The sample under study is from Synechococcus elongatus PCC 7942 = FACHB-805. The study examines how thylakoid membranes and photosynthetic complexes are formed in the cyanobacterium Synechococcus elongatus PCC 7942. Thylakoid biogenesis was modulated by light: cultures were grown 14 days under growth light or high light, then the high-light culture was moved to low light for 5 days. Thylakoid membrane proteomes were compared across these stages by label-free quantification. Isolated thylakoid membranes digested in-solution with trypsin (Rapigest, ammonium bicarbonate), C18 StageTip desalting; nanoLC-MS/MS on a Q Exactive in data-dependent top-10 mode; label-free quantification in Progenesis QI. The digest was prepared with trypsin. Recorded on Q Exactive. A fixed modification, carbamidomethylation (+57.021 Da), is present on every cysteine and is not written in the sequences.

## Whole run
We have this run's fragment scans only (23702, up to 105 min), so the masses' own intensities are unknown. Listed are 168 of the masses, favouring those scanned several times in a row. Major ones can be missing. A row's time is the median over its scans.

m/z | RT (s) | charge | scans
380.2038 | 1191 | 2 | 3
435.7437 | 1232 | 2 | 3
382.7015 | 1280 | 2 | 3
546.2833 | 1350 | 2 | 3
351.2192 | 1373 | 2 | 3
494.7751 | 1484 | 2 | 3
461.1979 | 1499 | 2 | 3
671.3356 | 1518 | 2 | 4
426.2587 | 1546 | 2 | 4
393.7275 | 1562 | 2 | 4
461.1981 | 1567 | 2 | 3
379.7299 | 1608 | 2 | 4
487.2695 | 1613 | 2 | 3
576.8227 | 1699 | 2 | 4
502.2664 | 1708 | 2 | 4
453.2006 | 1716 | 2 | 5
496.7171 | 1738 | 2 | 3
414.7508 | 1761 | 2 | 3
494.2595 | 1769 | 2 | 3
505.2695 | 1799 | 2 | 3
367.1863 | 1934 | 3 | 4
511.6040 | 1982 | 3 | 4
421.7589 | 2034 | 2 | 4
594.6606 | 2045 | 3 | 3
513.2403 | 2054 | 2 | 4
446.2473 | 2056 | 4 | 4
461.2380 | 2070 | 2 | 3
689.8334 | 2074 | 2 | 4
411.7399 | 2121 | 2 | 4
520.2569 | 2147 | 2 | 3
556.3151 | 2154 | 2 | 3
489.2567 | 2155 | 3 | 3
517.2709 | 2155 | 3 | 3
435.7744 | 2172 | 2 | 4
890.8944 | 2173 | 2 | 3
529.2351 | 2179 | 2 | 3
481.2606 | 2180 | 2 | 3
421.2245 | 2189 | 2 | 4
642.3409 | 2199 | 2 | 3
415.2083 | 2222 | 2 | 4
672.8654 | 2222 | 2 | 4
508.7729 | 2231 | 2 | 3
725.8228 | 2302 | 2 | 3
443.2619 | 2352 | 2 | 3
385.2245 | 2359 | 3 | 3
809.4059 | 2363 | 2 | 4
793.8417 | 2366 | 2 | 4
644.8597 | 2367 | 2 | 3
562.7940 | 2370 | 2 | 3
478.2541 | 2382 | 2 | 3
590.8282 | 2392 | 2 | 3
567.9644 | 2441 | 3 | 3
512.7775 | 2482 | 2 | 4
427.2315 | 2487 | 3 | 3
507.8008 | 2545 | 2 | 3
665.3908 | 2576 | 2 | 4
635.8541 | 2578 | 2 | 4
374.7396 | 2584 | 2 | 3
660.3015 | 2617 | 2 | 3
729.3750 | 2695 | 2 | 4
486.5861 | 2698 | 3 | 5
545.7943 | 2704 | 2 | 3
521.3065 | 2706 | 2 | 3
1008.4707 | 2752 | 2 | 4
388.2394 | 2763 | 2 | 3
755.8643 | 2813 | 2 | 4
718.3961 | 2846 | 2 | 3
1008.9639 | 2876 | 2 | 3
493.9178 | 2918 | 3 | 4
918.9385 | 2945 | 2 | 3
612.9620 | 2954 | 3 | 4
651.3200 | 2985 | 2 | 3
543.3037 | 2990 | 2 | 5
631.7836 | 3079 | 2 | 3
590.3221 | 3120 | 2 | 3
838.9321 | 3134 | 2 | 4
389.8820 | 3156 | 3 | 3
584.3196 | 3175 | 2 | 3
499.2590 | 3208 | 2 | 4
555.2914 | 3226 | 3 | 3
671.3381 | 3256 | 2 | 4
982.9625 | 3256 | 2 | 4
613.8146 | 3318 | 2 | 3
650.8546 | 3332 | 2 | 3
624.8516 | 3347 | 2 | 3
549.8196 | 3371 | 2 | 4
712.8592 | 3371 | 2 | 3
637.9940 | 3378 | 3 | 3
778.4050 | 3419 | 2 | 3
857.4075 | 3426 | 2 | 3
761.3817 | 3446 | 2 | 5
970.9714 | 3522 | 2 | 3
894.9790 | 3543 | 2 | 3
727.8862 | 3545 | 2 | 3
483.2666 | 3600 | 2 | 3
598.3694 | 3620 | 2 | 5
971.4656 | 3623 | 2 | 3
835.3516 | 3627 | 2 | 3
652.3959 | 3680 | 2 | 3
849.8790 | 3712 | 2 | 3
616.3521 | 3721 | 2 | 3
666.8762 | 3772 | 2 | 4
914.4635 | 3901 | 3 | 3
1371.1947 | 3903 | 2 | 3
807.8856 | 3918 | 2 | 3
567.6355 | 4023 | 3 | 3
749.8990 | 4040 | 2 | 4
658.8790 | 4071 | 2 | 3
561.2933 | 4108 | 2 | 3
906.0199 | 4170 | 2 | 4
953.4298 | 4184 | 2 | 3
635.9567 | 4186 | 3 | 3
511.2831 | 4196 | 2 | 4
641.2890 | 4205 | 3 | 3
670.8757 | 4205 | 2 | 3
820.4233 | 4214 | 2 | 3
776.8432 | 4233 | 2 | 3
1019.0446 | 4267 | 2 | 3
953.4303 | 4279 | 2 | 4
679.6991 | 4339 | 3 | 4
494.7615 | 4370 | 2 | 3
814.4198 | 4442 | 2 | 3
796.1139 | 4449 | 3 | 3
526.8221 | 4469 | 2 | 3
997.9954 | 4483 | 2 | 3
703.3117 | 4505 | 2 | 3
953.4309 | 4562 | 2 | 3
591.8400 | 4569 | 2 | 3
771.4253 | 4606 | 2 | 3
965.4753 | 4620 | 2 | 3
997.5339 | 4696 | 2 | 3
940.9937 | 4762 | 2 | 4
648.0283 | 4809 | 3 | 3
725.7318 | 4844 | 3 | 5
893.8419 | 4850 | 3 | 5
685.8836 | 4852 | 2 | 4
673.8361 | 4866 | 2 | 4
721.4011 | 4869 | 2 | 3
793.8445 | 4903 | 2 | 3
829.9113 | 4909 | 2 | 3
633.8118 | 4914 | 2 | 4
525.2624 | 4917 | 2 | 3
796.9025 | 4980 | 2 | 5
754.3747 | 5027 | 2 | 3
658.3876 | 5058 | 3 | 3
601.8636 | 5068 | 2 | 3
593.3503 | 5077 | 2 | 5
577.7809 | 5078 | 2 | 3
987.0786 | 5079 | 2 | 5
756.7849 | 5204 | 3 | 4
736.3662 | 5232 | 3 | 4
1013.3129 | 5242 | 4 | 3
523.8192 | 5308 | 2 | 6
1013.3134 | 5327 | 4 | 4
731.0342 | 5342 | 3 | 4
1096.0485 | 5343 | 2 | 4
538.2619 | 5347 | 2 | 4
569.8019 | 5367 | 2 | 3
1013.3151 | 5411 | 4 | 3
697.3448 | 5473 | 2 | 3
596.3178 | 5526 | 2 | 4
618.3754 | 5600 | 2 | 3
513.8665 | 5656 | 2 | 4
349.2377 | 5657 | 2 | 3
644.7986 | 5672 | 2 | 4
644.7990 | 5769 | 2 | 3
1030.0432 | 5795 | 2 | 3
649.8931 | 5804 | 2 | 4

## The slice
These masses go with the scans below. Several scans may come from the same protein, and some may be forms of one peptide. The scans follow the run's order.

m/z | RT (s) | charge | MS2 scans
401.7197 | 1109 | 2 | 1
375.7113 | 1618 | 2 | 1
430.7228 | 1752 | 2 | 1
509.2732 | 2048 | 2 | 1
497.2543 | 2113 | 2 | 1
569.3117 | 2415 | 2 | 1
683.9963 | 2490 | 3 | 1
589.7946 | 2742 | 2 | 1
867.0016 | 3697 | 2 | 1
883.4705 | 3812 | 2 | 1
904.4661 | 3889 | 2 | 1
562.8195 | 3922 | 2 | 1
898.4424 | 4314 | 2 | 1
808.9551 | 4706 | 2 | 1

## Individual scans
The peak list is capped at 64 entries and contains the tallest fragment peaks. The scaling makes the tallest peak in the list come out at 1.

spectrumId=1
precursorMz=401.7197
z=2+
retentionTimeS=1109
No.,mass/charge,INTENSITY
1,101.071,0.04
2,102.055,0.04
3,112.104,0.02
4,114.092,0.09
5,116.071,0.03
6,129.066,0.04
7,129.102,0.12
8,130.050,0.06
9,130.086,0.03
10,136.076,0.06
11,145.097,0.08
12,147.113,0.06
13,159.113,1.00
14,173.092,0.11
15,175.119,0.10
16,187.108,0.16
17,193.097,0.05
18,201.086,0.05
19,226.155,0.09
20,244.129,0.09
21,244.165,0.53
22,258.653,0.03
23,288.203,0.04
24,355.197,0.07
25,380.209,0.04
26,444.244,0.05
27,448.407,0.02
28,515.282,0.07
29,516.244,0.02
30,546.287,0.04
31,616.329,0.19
Assignment: SVTAAEPK (very high)
From: Polyribonucleotide nucleotidyltransferase (pnp, Q31KE9)
Fragment ions:
y(1): 147.113
y(2): 244.165
y(4): 444.244
y(5): 515.282
y(6): 616.329
b(2): 187.108
y(1)-H2O: 129.102
y(1)-NH3: 130.086
y(2)-H2O: 226.155
y(3)-H2O: 355.197
a(2): 159.113
TA-CO internal: 145.097
TA internal: 173.092
AE internal: 201.086
TAA internal: 244.129
E immonium: 102.055

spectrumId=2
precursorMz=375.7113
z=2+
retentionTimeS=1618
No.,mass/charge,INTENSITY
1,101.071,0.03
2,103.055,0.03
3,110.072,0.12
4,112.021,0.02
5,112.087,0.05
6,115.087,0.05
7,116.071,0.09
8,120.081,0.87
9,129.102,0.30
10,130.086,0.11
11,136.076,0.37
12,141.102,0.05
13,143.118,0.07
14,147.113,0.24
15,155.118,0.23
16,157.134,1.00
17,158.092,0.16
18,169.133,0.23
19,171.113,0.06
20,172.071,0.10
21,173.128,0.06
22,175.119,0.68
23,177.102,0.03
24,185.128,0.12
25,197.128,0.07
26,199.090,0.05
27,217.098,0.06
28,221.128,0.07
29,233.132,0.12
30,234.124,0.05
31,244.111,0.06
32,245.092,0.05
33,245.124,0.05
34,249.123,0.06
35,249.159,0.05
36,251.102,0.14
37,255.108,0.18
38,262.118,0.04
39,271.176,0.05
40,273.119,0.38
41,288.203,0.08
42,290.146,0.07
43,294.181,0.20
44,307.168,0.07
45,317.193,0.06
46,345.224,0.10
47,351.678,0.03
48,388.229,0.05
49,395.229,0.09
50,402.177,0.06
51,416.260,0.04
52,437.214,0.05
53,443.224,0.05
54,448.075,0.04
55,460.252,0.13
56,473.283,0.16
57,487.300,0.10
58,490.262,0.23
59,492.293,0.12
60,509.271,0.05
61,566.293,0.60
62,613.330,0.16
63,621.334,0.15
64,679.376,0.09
Assignment: ALGNTFK (very high)
From: Polyribonucleotide nucleotidyltransferase (pnp, Q31KE9)
Fragment ions:
y(1): 147.113
y(2): 294.181
y(3): 395.229
y(4): 509.271
y(5): 566.293
y(6): 679.376
b(2): 185.128
y(1)-H2O: 129.102
y(1)-NH3: 130.086
a(2): 157.134
GNT-H2O internal: 255.108
GNT internal: 273.119
F immonium: 120.081

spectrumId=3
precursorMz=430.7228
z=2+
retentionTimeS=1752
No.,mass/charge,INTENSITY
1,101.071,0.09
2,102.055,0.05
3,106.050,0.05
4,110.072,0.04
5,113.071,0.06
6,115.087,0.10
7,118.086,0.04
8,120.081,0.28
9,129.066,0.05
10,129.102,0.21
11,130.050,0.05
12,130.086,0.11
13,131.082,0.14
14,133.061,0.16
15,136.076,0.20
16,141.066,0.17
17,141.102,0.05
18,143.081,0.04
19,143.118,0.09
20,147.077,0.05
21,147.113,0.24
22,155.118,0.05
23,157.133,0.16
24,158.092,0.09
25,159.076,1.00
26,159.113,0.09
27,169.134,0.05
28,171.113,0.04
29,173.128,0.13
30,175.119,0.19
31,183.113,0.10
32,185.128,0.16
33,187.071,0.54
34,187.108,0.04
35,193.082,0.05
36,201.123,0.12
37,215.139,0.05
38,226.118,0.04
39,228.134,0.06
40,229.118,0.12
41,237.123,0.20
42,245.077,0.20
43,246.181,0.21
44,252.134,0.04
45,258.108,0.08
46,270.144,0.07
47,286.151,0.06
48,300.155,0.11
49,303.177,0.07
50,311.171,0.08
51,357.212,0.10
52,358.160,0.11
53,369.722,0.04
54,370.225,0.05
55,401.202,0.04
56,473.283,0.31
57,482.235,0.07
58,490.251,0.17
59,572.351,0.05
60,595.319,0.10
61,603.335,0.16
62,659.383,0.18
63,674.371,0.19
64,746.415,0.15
Assignment: DAALDEVK (very high)
From: Polyribonucleotide nucleotidyltransferase (pnp, Q31KE9)
Fragment ions:
y(1): 147.113
y(2): 246.181
y(4): 490.251
y(5): 603.335
y(6): 674.371
b(2): 187.071
b(3): 258.108
y(1)-H2O: 129.102
y(1)-NH3: 130.086
y(3)-H2O: 357.212
a(2): 159.076
ALD internal: 300.155
LDE internal: 358.160
E immonium: 102.055

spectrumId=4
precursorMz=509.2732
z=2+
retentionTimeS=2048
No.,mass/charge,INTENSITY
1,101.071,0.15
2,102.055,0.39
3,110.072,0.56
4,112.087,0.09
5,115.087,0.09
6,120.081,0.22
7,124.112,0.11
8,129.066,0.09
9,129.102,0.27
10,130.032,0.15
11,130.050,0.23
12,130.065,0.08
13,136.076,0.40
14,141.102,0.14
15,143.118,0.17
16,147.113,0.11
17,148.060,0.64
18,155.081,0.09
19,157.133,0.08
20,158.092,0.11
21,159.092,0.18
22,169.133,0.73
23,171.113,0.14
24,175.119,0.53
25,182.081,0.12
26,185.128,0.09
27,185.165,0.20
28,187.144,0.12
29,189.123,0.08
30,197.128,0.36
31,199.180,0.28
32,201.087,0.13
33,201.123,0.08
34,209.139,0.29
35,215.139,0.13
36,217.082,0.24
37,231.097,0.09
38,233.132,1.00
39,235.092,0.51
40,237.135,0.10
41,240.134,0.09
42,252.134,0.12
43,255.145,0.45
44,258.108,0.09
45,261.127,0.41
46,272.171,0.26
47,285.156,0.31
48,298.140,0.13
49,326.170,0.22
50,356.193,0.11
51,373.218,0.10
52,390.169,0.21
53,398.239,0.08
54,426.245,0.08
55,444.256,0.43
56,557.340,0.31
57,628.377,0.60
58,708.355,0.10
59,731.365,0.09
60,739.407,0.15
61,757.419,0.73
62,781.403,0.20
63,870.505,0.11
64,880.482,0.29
Assignment: M[+15.9949]LEAIATPR (very high)
From: Polyribonucleotide nucleotidyltransferase (pnp, Q31KE9)
Fragment ions:
y(1): 175.119
y(2): 272.171
y(3): 373.218
y(4): 444.256
y(5): 557.340
y(6): 628.377
y(7): 757.419
y(8): 870.505
b(2): 261.127
b(3): 390.169
y(1)-NH3: 158.092
y(2)-NH3: 255.145
y(3)-NH3: 356.193
y(4)-H2O: 426.245
y(7)-H2O: 739.407
b(2)-CH4SO: 197.128
b(3)-CH4SO: 326.170
a(2): 233.132
E immonium: 102.055
R-NH3 immonium: 112.087

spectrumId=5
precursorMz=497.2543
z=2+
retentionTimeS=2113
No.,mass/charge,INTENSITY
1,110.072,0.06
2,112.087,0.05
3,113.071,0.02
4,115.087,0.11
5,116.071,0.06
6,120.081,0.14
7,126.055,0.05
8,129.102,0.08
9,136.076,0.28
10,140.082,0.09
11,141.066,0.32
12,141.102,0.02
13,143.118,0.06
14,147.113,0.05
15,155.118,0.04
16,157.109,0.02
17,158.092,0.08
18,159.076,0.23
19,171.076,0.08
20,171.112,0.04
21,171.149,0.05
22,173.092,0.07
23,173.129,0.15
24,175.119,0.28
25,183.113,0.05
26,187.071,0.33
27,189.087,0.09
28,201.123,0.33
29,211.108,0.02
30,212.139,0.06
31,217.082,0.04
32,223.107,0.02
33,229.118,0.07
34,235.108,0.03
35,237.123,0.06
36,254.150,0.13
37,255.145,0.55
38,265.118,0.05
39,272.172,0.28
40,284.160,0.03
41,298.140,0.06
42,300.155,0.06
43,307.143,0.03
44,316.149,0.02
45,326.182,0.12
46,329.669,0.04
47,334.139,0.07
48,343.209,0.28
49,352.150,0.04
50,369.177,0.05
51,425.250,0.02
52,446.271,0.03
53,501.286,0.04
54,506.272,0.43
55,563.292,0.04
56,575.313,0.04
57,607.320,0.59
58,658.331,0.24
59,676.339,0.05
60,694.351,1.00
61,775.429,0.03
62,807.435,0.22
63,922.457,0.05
Assignment: ADLSTYAPR (very high)
From: Polyribonucleotide nucleotidyltransferase (pnp, Q31KE9)
Fragment ions:
y(1): 175.119
y(2): 272.172
y(3): 343.209
y(4): 506.272
y(5): 607.320
y(6): 694.351
y(7): 807.435
y(8): 922.457
b(2): 187.071
b(3): 300.155
y(1)-H2O: 157.109
y(1)-NH3: 158.092
y(2)-NH3: 255.145
y(3)-NH3: 326.182
y(6)-H2O: 676.339
b(4)-H2O: 369.177
a(2): 159.076
ST-H2O internal: 171.076
LS-CO internal: 173.129
LS-H2O internal: 183.113
ST internal: 189.087
LS internal: 201.123
DL internal: 229.118
YA internal: 235.108
TY-CO internal: 237.123
TY internal: 265.118
DLS-H2O internal: 298.140
DLS internal: 316.149
STY-H2O internal: 334.139
STY internal: 352.150
R-NH3 immonium: 112.087
Y immonium: 136.076

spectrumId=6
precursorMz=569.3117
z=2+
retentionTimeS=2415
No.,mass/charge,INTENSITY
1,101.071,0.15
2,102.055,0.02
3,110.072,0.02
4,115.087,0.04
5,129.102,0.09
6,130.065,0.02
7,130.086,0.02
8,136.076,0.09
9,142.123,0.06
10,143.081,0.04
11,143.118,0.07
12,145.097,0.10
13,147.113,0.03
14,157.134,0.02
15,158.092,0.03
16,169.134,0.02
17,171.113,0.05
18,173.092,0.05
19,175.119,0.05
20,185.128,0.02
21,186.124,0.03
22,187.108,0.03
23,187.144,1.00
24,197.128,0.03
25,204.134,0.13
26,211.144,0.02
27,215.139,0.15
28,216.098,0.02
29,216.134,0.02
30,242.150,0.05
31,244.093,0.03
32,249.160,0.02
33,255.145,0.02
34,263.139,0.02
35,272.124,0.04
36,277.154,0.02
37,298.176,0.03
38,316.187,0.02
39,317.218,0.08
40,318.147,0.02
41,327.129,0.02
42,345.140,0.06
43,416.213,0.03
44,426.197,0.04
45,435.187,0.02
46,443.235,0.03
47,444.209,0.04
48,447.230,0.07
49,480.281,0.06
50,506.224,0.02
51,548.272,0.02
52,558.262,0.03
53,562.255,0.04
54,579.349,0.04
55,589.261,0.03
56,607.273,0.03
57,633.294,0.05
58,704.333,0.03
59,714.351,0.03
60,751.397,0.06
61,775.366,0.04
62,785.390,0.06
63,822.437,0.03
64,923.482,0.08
Assignment: TITAGDVYIGK (very high)
From: Polyribonucleotide nucleotidyltransferase (pnp, Q31KE9)
Fragment ions:
y(1): 147.113
y(2): 204.134
y(3): 317.218
y(4): 480.281
y(5): 579.349
y(7): 751.397
y(8): 822.437
y(9): 923.482
b(2): 215.139
b(3): 316.187
y(1)-H2O: 129.102
y(1)-NH3: 130.086
y(2)-H2O: 186.124
y(2)-NH3: 187.108
b(2)-H2O: 197.128
b(3)-H2O: 298.176
a(2): 187.144
IG-CO internal: 143.118
TA-CO internal: 145.097
IG internal: 171.113
TA internal: 173.092
AGD internal: 244.093
YI-CO internal: 249.160
VY internal: 263.139
GDV internal: 272.124
YI internal: 277.154
TAGD internal: 345.140
GDVY internal: 435.187
Y immonium: 136.076
Likely co-fragmented peptide: SKTPLTEAVAAADSQGR/3 at m/z 567.96, with y(1) 175.119, b(2) 216.134, y(4) 447.230, y(5) 562.255, y(6) 633.294, y(7) 704.333, y(8) 775.366

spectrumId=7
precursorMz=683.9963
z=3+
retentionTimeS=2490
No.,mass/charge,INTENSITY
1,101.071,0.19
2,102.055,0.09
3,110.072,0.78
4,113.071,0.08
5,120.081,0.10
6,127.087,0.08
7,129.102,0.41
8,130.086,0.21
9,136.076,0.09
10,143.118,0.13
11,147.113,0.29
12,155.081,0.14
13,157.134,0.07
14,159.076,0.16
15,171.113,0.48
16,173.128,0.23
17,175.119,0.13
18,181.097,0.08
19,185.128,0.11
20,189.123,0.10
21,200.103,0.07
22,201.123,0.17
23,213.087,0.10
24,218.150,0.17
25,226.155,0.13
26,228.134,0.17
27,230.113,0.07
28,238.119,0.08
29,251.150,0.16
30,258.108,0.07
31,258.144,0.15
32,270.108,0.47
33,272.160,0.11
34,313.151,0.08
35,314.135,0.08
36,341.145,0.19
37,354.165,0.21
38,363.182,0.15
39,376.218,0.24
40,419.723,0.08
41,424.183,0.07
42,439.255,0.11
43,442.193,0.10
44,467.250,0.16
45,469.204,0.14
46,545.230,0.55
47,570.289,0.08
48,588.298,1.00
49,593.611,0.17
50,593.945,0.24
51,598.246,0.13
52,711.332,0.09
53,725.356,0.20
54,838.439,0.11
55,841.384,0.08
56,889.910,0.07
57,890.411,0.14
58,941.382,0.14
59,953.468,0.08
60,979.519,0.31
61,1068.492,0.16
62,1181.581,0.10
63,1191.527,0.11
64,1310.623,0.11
Assignment: LGTPGDAQELDDLHPDTQK (very high)
From: Polyribonucleotide nucleotidyltransferase (pnp, Q31KE9)
Fragment ions:
y(1): 147.113
y(3): 376.218
y(5): 588.298
y(6): 725.356
y(6)++: 363.182
y(7): 838.439
y(7)++: 419.723
y(8): 953.468
y(9): 1068.492
y(10): 1181.581
y(11): 1310.623
y(15)++: 841.384
y(16)++: 889.910
y(16)+++: 593.611
b(2): 171.113
b(3): 272.160
y(1)-H2O: 129.102
y(1)-NH3: 130.086
y(2)-NH3: 258.144
y(5)-H2O: 570.289
y(12)-NH3++: 711.332
a(2): 143.118
PG-CO internal: 127.087
PG internal: 155.081
GT internal: 159.076
AQ internal: 200.103
PD internal: 213.087
TQ internal: 230.113
LH internal: 251.150
QE internal: 258.108
PGD internal: 270.108
GTPG internal: 313.151
PDT internal: 314.135
PGDA internal: 341.145
PDTQ internal: 442.193
PGDAQ internal: 469.204
PGDAQE internal: 598.246
Q immonium: 101.071
E immonium: 102.055
H immonium: 110.072
y(16)+++ 13C: 593.945
y(16)++ 13C: 890.411

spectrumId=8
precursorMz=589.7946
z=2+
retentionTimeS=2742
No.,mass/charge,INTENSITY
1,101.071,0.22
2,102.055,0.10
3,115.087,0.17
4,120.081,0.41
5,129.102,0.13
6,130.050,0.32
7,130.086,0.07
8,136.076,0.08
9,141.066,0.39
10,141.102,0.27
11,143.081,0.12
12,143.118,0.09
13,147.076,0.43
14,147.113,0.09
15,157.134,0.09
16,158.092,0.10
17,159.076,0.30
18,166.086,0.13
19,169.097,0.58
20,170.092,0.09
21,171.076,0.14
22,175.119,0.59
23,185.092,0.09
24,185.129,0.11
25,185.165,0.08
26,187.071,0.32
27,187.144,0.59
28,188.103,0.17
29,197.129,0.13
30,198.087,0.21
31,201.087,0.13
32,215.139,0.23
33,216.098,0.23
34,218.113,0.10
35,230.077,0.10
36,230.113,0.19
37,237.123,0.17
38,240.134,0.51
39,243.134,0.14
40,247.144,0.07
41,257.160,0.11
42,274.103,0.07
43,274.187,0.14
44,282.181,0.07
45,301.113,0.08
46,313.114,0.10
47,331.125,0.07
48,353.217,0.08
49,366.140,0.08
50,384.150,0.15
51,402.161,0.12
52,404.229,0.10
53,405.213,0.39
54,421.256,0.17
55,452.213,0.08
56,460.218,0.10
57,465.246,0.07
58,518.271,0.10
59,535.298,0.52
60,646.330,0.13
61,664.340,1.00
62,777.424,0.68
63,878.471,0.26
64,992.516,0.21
Assignment: ADNTLENFVR (very high)
From: Polyribonucleotide nucleotidyltransferase (pnp, Q31KE9)
Fragment ions:
y(1): 175.119
y(2): 274.187
y(3): 421.256
y(4): 535.298
y(5): 664.340
y(6): 777.424
y(7): 878.471
y(8): 992.516
b(2): 187.071
b(3): 301.113
b(4): 402.161
y(1)-NH3: 158.092
y(2)-NH3: 257.160
y(3)-NH3: 404.229
y(4)-NH3: 518.271
y(5)-H2O: 646.330
b(4)-H2O: 384.150
a(2): 159.076
TL-CO internal: 187.144
NT-CO internal: 188.103
TL-H2O internal: 197.129
NT-H2O internal: 198.087
TL internal: 215.139
NT internal: 216.098
DN internal: 230.077
LE internal: 243.134
FV internal: 247.144
DNT-H2O internal: 313.114
DNT internal: 331.125
E immonium: 102.055
F immonium: 120.081

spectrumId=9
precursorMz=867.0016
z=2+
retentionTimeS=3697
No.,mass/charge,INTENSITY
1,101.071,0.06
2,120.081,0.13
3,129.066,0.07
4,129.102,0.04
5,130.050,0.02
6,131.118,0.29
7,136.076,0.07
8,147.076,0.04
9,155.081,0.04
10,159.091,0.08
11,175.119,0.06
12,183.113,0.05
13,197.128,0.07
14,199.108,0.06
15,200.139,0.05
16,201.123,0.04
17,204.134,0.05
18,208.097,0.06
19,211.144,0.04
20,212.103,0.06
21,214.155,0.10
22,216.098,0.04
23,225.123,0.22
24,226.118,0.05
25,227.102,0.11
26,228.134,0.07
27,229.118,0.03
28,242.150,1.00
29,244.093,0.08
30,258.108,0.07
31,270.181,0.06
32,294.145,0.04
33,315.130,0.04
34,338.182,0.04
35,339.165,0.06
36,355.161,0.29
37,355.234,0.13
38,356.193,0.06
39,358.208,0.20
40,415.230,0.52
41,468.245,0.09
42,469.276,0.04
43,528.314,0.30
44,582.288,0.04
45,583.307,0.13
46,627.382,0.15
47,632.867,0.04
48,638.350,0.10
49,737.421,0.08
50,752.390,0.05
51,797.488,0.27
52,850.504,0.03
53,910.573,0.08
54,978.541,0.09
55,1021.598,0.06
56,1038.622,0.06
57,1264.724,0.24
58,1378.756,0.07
Assignment: IQINPEQIGLVIGPGGK (very high)
From: Polyribonucleotide nucleotidyltransferase (pnp, Q31KE9)
Fragment ions:
y(2): 204.134
y(4): 358.208
y(5): 415.230
y(6): 528.314
y(7): 627.382
y(9): 797.488
y(10): 910.573
y(11): 1038.622
y(13): 1264.724
y(13)++: 632.867
y(14): 1378.756
b(2): 242.150
b(3): 355.234
b(4): 469.276
y(1)-H2O: 129.102
y(11)-NH3: 1021.598
y(15)-H2O++: 737.421
b(2)-NH3: 225.123
a(2): 214.155
GP internal: 155.081
PE-CO internal: 199.108
IN-CO internal: 200.139
NP internal: 212.103
PE internal: 227.102
IN internal: 228.134
EQ internal: 258.108
GLV internal: 270.181
PEQ internal: 355.161
QIN internal: 356.193
PEQI internal: 468.245
PEQIGL internal: 638.350
Q immonium: 101.071

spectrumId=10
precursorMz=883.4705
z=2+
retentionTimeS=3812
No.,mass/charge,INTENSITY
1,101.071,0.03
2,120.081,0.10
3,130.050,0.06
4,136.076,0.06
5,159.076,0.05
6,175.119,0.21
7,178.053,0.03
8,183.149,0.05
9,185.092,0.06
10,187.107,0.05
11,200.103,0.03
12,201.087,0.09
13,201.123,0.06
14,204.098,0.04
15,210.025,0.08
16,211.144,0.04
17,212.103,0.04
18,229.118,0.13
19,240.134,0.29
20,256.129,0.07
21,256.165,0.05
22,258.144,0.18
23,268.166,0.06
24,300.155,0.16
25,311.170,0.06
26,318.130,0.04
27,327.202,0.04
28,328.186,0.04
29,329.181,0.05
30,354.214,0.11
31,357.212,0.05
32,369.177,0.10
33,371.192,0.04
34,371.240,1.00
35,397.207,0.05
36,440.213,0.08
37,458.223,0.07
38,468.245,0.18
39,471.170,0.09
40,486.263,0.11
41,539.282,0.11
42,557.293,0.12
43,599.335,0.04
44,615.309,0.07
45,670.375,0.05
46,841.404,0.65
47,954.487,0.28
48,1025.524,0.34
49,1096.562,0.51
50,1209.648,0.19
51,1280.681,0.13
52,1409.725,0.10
Assignment: ASVVEAIAALPEEDPVR (very high)
From: Polyribonucleotide nucleotidyltransferase (pnp, Q31KE9)
Fragment ions:
y(1): 175.119
y(3): 371.240
y(5): 615.309
y(7): 841.404
y(8): 954.487
y(9): 1025.524
y(10): 1096.562
y(11): 1209.648
y(13): 1409.725
b(2): 159.076
b(3): 258.144
b(4): 357.212
b(6): 557.293
b(7): 670.375
b(13): 1280.681
y(3)-NH3: 354.214
b(3)-H2O: 240.134
b(5)-H2O: 468.245
b(6)-H2O: 539.282
LP-CO internal: 183.149
SV internal: 187.107
EA internal: 201.087
VE-CO internal: 201.123
LP internal: 211.144
VE internal: 229.118
AIA internal: 256.165
VEA internal: 300.155
AIAA internal: 327.202
VVE internal: 328.186
PEED internal: 471.170

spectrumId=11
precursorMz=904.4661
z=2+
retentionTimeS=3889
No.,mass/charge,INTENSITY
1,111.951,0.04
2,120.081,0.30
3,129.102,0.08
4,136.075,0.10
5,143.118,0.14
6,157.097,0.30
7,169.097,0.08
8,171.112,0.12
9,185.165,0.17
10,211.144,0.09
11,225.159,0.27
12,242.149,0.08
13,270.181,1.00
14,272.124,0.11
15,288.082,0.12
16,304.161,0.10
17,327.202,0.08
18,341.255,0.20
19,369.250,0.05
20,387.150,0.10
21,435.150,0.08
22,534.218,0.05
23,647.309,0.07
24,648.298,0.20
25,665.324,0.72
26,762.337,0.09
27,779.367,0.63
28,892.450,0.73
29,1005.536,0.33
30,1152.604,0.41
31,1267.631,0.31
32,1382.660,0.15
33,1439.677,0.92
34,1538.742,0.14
Assignment: VGLVGDDFIINPTYRE (very high)
From: Polyribonucleotide nucleotidyltransferase (pnp, Q31KE9)
Fragment ions:
y(2): 304.161
y(5): 665.324
y(6): 779.367
y(7): 892.450
y(8): 1005.536
y(9): 1152.604
y(10): 1267.631
y(11): 1382.660
y(12): 1439.677
y(13): 1538.742
b(2): 157.097
b(3): 270.181
b(4): 369.250
y(5)-H2O: 647.309
y(5)-NH3: 648.298
y(6)-NH3: 762.337
a(2): 129.102
a(4): 341.255
GL-CO internal: 143.118
GL internal: 171.112
VGD internal: 272.124
GDD internal: 288.082
GLVG internal: 327.202
VGDD internal: 387.150
GDDF internal: 435.150
F immonium: 120.081
Y immonium: 136.075

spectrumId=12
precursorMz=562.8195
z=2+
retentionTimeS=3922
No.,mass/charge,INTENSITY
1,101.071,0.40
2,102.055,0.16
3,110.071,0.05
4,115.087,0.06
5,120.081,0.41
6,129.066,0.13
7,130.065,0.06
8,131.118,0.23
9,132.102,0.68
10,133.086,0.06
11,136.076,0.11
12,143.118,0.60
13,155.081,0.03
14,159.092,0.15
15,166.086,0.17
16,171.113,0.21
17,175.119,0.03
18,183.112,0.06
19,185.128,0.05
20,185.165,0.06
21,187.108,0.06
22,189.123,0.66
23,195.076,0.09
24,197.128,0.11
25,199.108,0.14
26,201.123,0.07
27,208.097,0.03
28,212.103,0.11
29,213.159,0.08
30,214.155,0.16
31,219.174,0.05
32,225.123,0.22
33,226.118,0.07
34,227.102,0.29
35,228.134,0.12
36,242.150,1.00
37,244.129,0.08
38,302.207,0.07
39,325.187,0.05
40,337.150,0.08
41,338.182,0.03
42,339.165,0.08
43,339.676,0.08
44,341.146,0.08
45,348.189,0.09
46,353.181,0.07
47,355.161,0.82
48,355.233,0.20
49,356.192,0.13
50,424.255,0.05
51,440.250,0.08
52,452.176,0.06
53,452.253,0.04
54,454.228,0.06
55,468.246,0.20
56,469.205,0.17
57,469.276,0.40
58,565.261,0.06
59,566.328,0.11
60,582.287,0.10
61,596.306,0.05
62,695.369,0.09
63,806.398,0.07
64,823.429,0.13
Relative to scan 9, the neutral mass is about 608.36 Da lighter. The peaks in common include scan 9's b(2), b(3) and b(4). Shifted by that mass: that scan's y(9) to 189.123 (y(2) here), y(10) to 302.207 (y(3) here).
Assignment: IQINPEQIGL (very high)
From: Polyribonucleotide nucleotidyltransferase (pnp, Q31KE9)
Fragment ions:
y(1): 132.102
y(2): 189.123
y(3): 302.207
b(2): 242.150
b(3): 355.233
b(4): 469.276
b(5): 566.328
b(6): 695.369
b(7): 823.429
y(2)-H2O: 171.113
b(2)-NH3: 225.123
b(4)-NH3: 452.253
b(7)-NH3: 806.398
a(2): 214.155
INP internal: 325.187
PEQ-H2O internal: 337.150
NPE internal: 341.146
PEQ internal: 355.161
QIN internal: 356.192
INPE internal: 454.228
PEQI internal: 468.246
NPEQ internal: 469.205
Q immonium: 101.071
E immonium: 102.055

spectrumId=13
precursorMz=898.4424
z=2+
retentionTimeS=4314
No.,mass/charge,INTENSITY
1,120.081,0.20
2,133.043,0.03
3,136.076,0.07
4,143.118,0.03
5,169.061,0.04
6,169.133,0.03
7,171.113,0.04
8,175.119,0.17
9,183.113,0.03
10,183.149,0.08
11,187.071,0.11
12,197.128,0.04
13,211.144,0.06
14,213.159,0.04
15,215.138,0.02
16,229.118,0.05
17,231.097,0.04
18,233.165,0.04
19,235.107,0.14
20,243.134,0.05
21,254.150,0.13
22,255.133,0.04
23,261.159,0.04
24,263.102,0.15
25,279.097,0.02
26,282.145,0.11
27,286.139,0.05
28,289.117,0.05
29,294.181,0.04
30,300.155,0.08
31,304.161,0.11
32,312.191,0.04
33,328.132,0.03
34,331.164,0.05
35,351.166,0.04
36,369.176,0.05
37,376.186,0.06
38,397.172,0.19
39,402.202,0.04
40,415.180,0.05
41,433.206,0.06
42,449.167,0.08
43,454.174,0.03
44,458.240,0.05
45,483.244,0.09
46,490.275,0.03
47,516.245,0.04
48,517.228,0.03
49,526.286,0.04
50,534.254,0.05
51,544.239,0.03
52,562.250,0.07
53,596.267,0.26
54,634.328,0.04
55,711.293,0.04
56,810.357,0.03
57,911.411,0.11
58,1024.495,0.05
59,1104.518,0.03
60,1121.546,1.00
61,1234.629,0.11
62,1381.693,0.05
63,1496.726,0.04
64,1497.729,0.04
Assignment: EGIDFLPLTVDYEER (very high)
From: Polyribonucleotide nucleotidyltransferase (pnp, Q31KE9)
Fragment ions:
y(1): 175.119
y(2): 304.161
y(3): 433.206
y(4): 596.267
y(5): 711.293
y(6): 810.357
y(7): 911.411
y(8): 1024.495
y(9): 1121.546
y(10): 1234.629
y(11): 1381.693
y(12): 1496.726
b(2): 187.071
b(3): 300.155
b(4): 415.180
b(5): 562.250
y(9)-NH3: 1104.518
b(2)-H2O: 169.061
b(3)-H2O: 282.145
b(4)-H2O: 397.172
b(5)-H2O: 544.239
a(5): 534.254
GI-CO internal: 143.118
GI internal: 171.113
LP-CO internal: 183.149
LT-H2O internal: 197.128
LP internal: 211.144
LT internal: 215.138
ID internal: 229.118
FL-CO internal: 233.165
DF-CO internal: 235.107
FL internal: 261.159
DF internal: 263.102
DY internal: 279.097
GID internal: 286.139
PLT-H2O internal: 294.181
PLT internal: 312.191
IDF internal: 376.186
PLTVD internal: 526.286
F immonium: 120.081
Y immonium: 136.076
y(12) 13C: 1497.729

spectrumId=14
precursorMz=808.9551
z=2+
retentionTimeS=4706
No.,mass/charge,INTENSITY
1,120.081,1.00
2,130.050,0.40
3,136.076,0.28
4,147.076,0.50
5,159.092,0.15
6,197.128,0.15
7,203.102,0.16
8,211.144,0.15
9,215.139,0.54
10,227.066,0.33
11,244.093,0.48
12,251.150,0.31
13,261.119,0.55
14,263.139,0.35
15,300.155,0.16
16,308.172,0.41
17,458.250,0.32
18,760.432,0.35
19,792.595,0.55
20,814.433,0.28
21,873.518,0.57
Assignment: IHGLPLEIIADAINQ (high)
From: Polyribonucleotide nucleotidyltransferase (pnp, Q31KE9)
Fragment ions:
y(1): 147.076
y(2): 261.119
b(2): 251.150
b(3): 308.172
b(7): 760.432
b(8): 873.518
y(1)-NH3: 130.050
y(2)-NH3: 244.093
LP internal: 211.144
IAD internal: 300.155

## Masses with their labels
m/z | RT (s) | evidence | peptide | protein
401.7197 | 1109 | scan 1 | SVTAAEPK | pnp
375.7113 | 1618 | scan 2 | ALGNTFK | pnp
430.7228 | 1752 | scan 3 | DAALDEVK | pnp
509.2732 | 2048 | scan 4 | M[+15.9949]LEAIATPR | pnp
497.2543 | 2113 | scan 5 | ADLSTYAPR | pnp
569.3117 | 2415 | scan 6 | TITAGDVYIGK | pnp
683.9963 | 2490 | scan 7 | LGTPGDAQELDDLHPDTQK | pnp
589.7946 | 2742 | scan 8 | ADNTLENFVR | pnp
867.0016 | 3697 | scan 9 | IQINPEQIGLVIGPGGK | pnp
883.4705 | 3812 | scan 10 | ASVVEAIAALPEEDPVR | pnp
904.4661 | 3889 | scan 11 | VGLVGDDFIINPTYRE | pnp
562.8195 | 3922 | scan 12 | IQINPEQIGL | pnp
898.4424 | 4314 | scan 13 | EGIDFLPLTVDYEER | pnp
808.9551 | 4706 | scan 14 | IHGLPLEIIADAINQ | pnp

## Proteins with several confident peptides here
- Scans 1, 2, 3, 4, 5, 6, 7, 8, 9, 10, 11, 12, 13 and 14: 14 peptides of Polyribonucleotide nucleotidyltransferase (pnp, Q31KE9). These scans cover residues 50-64, 152-167, 236-245, 267-306, 365-383, 520-534, 546-563, 567-583 and 627-637 of its 716 residues.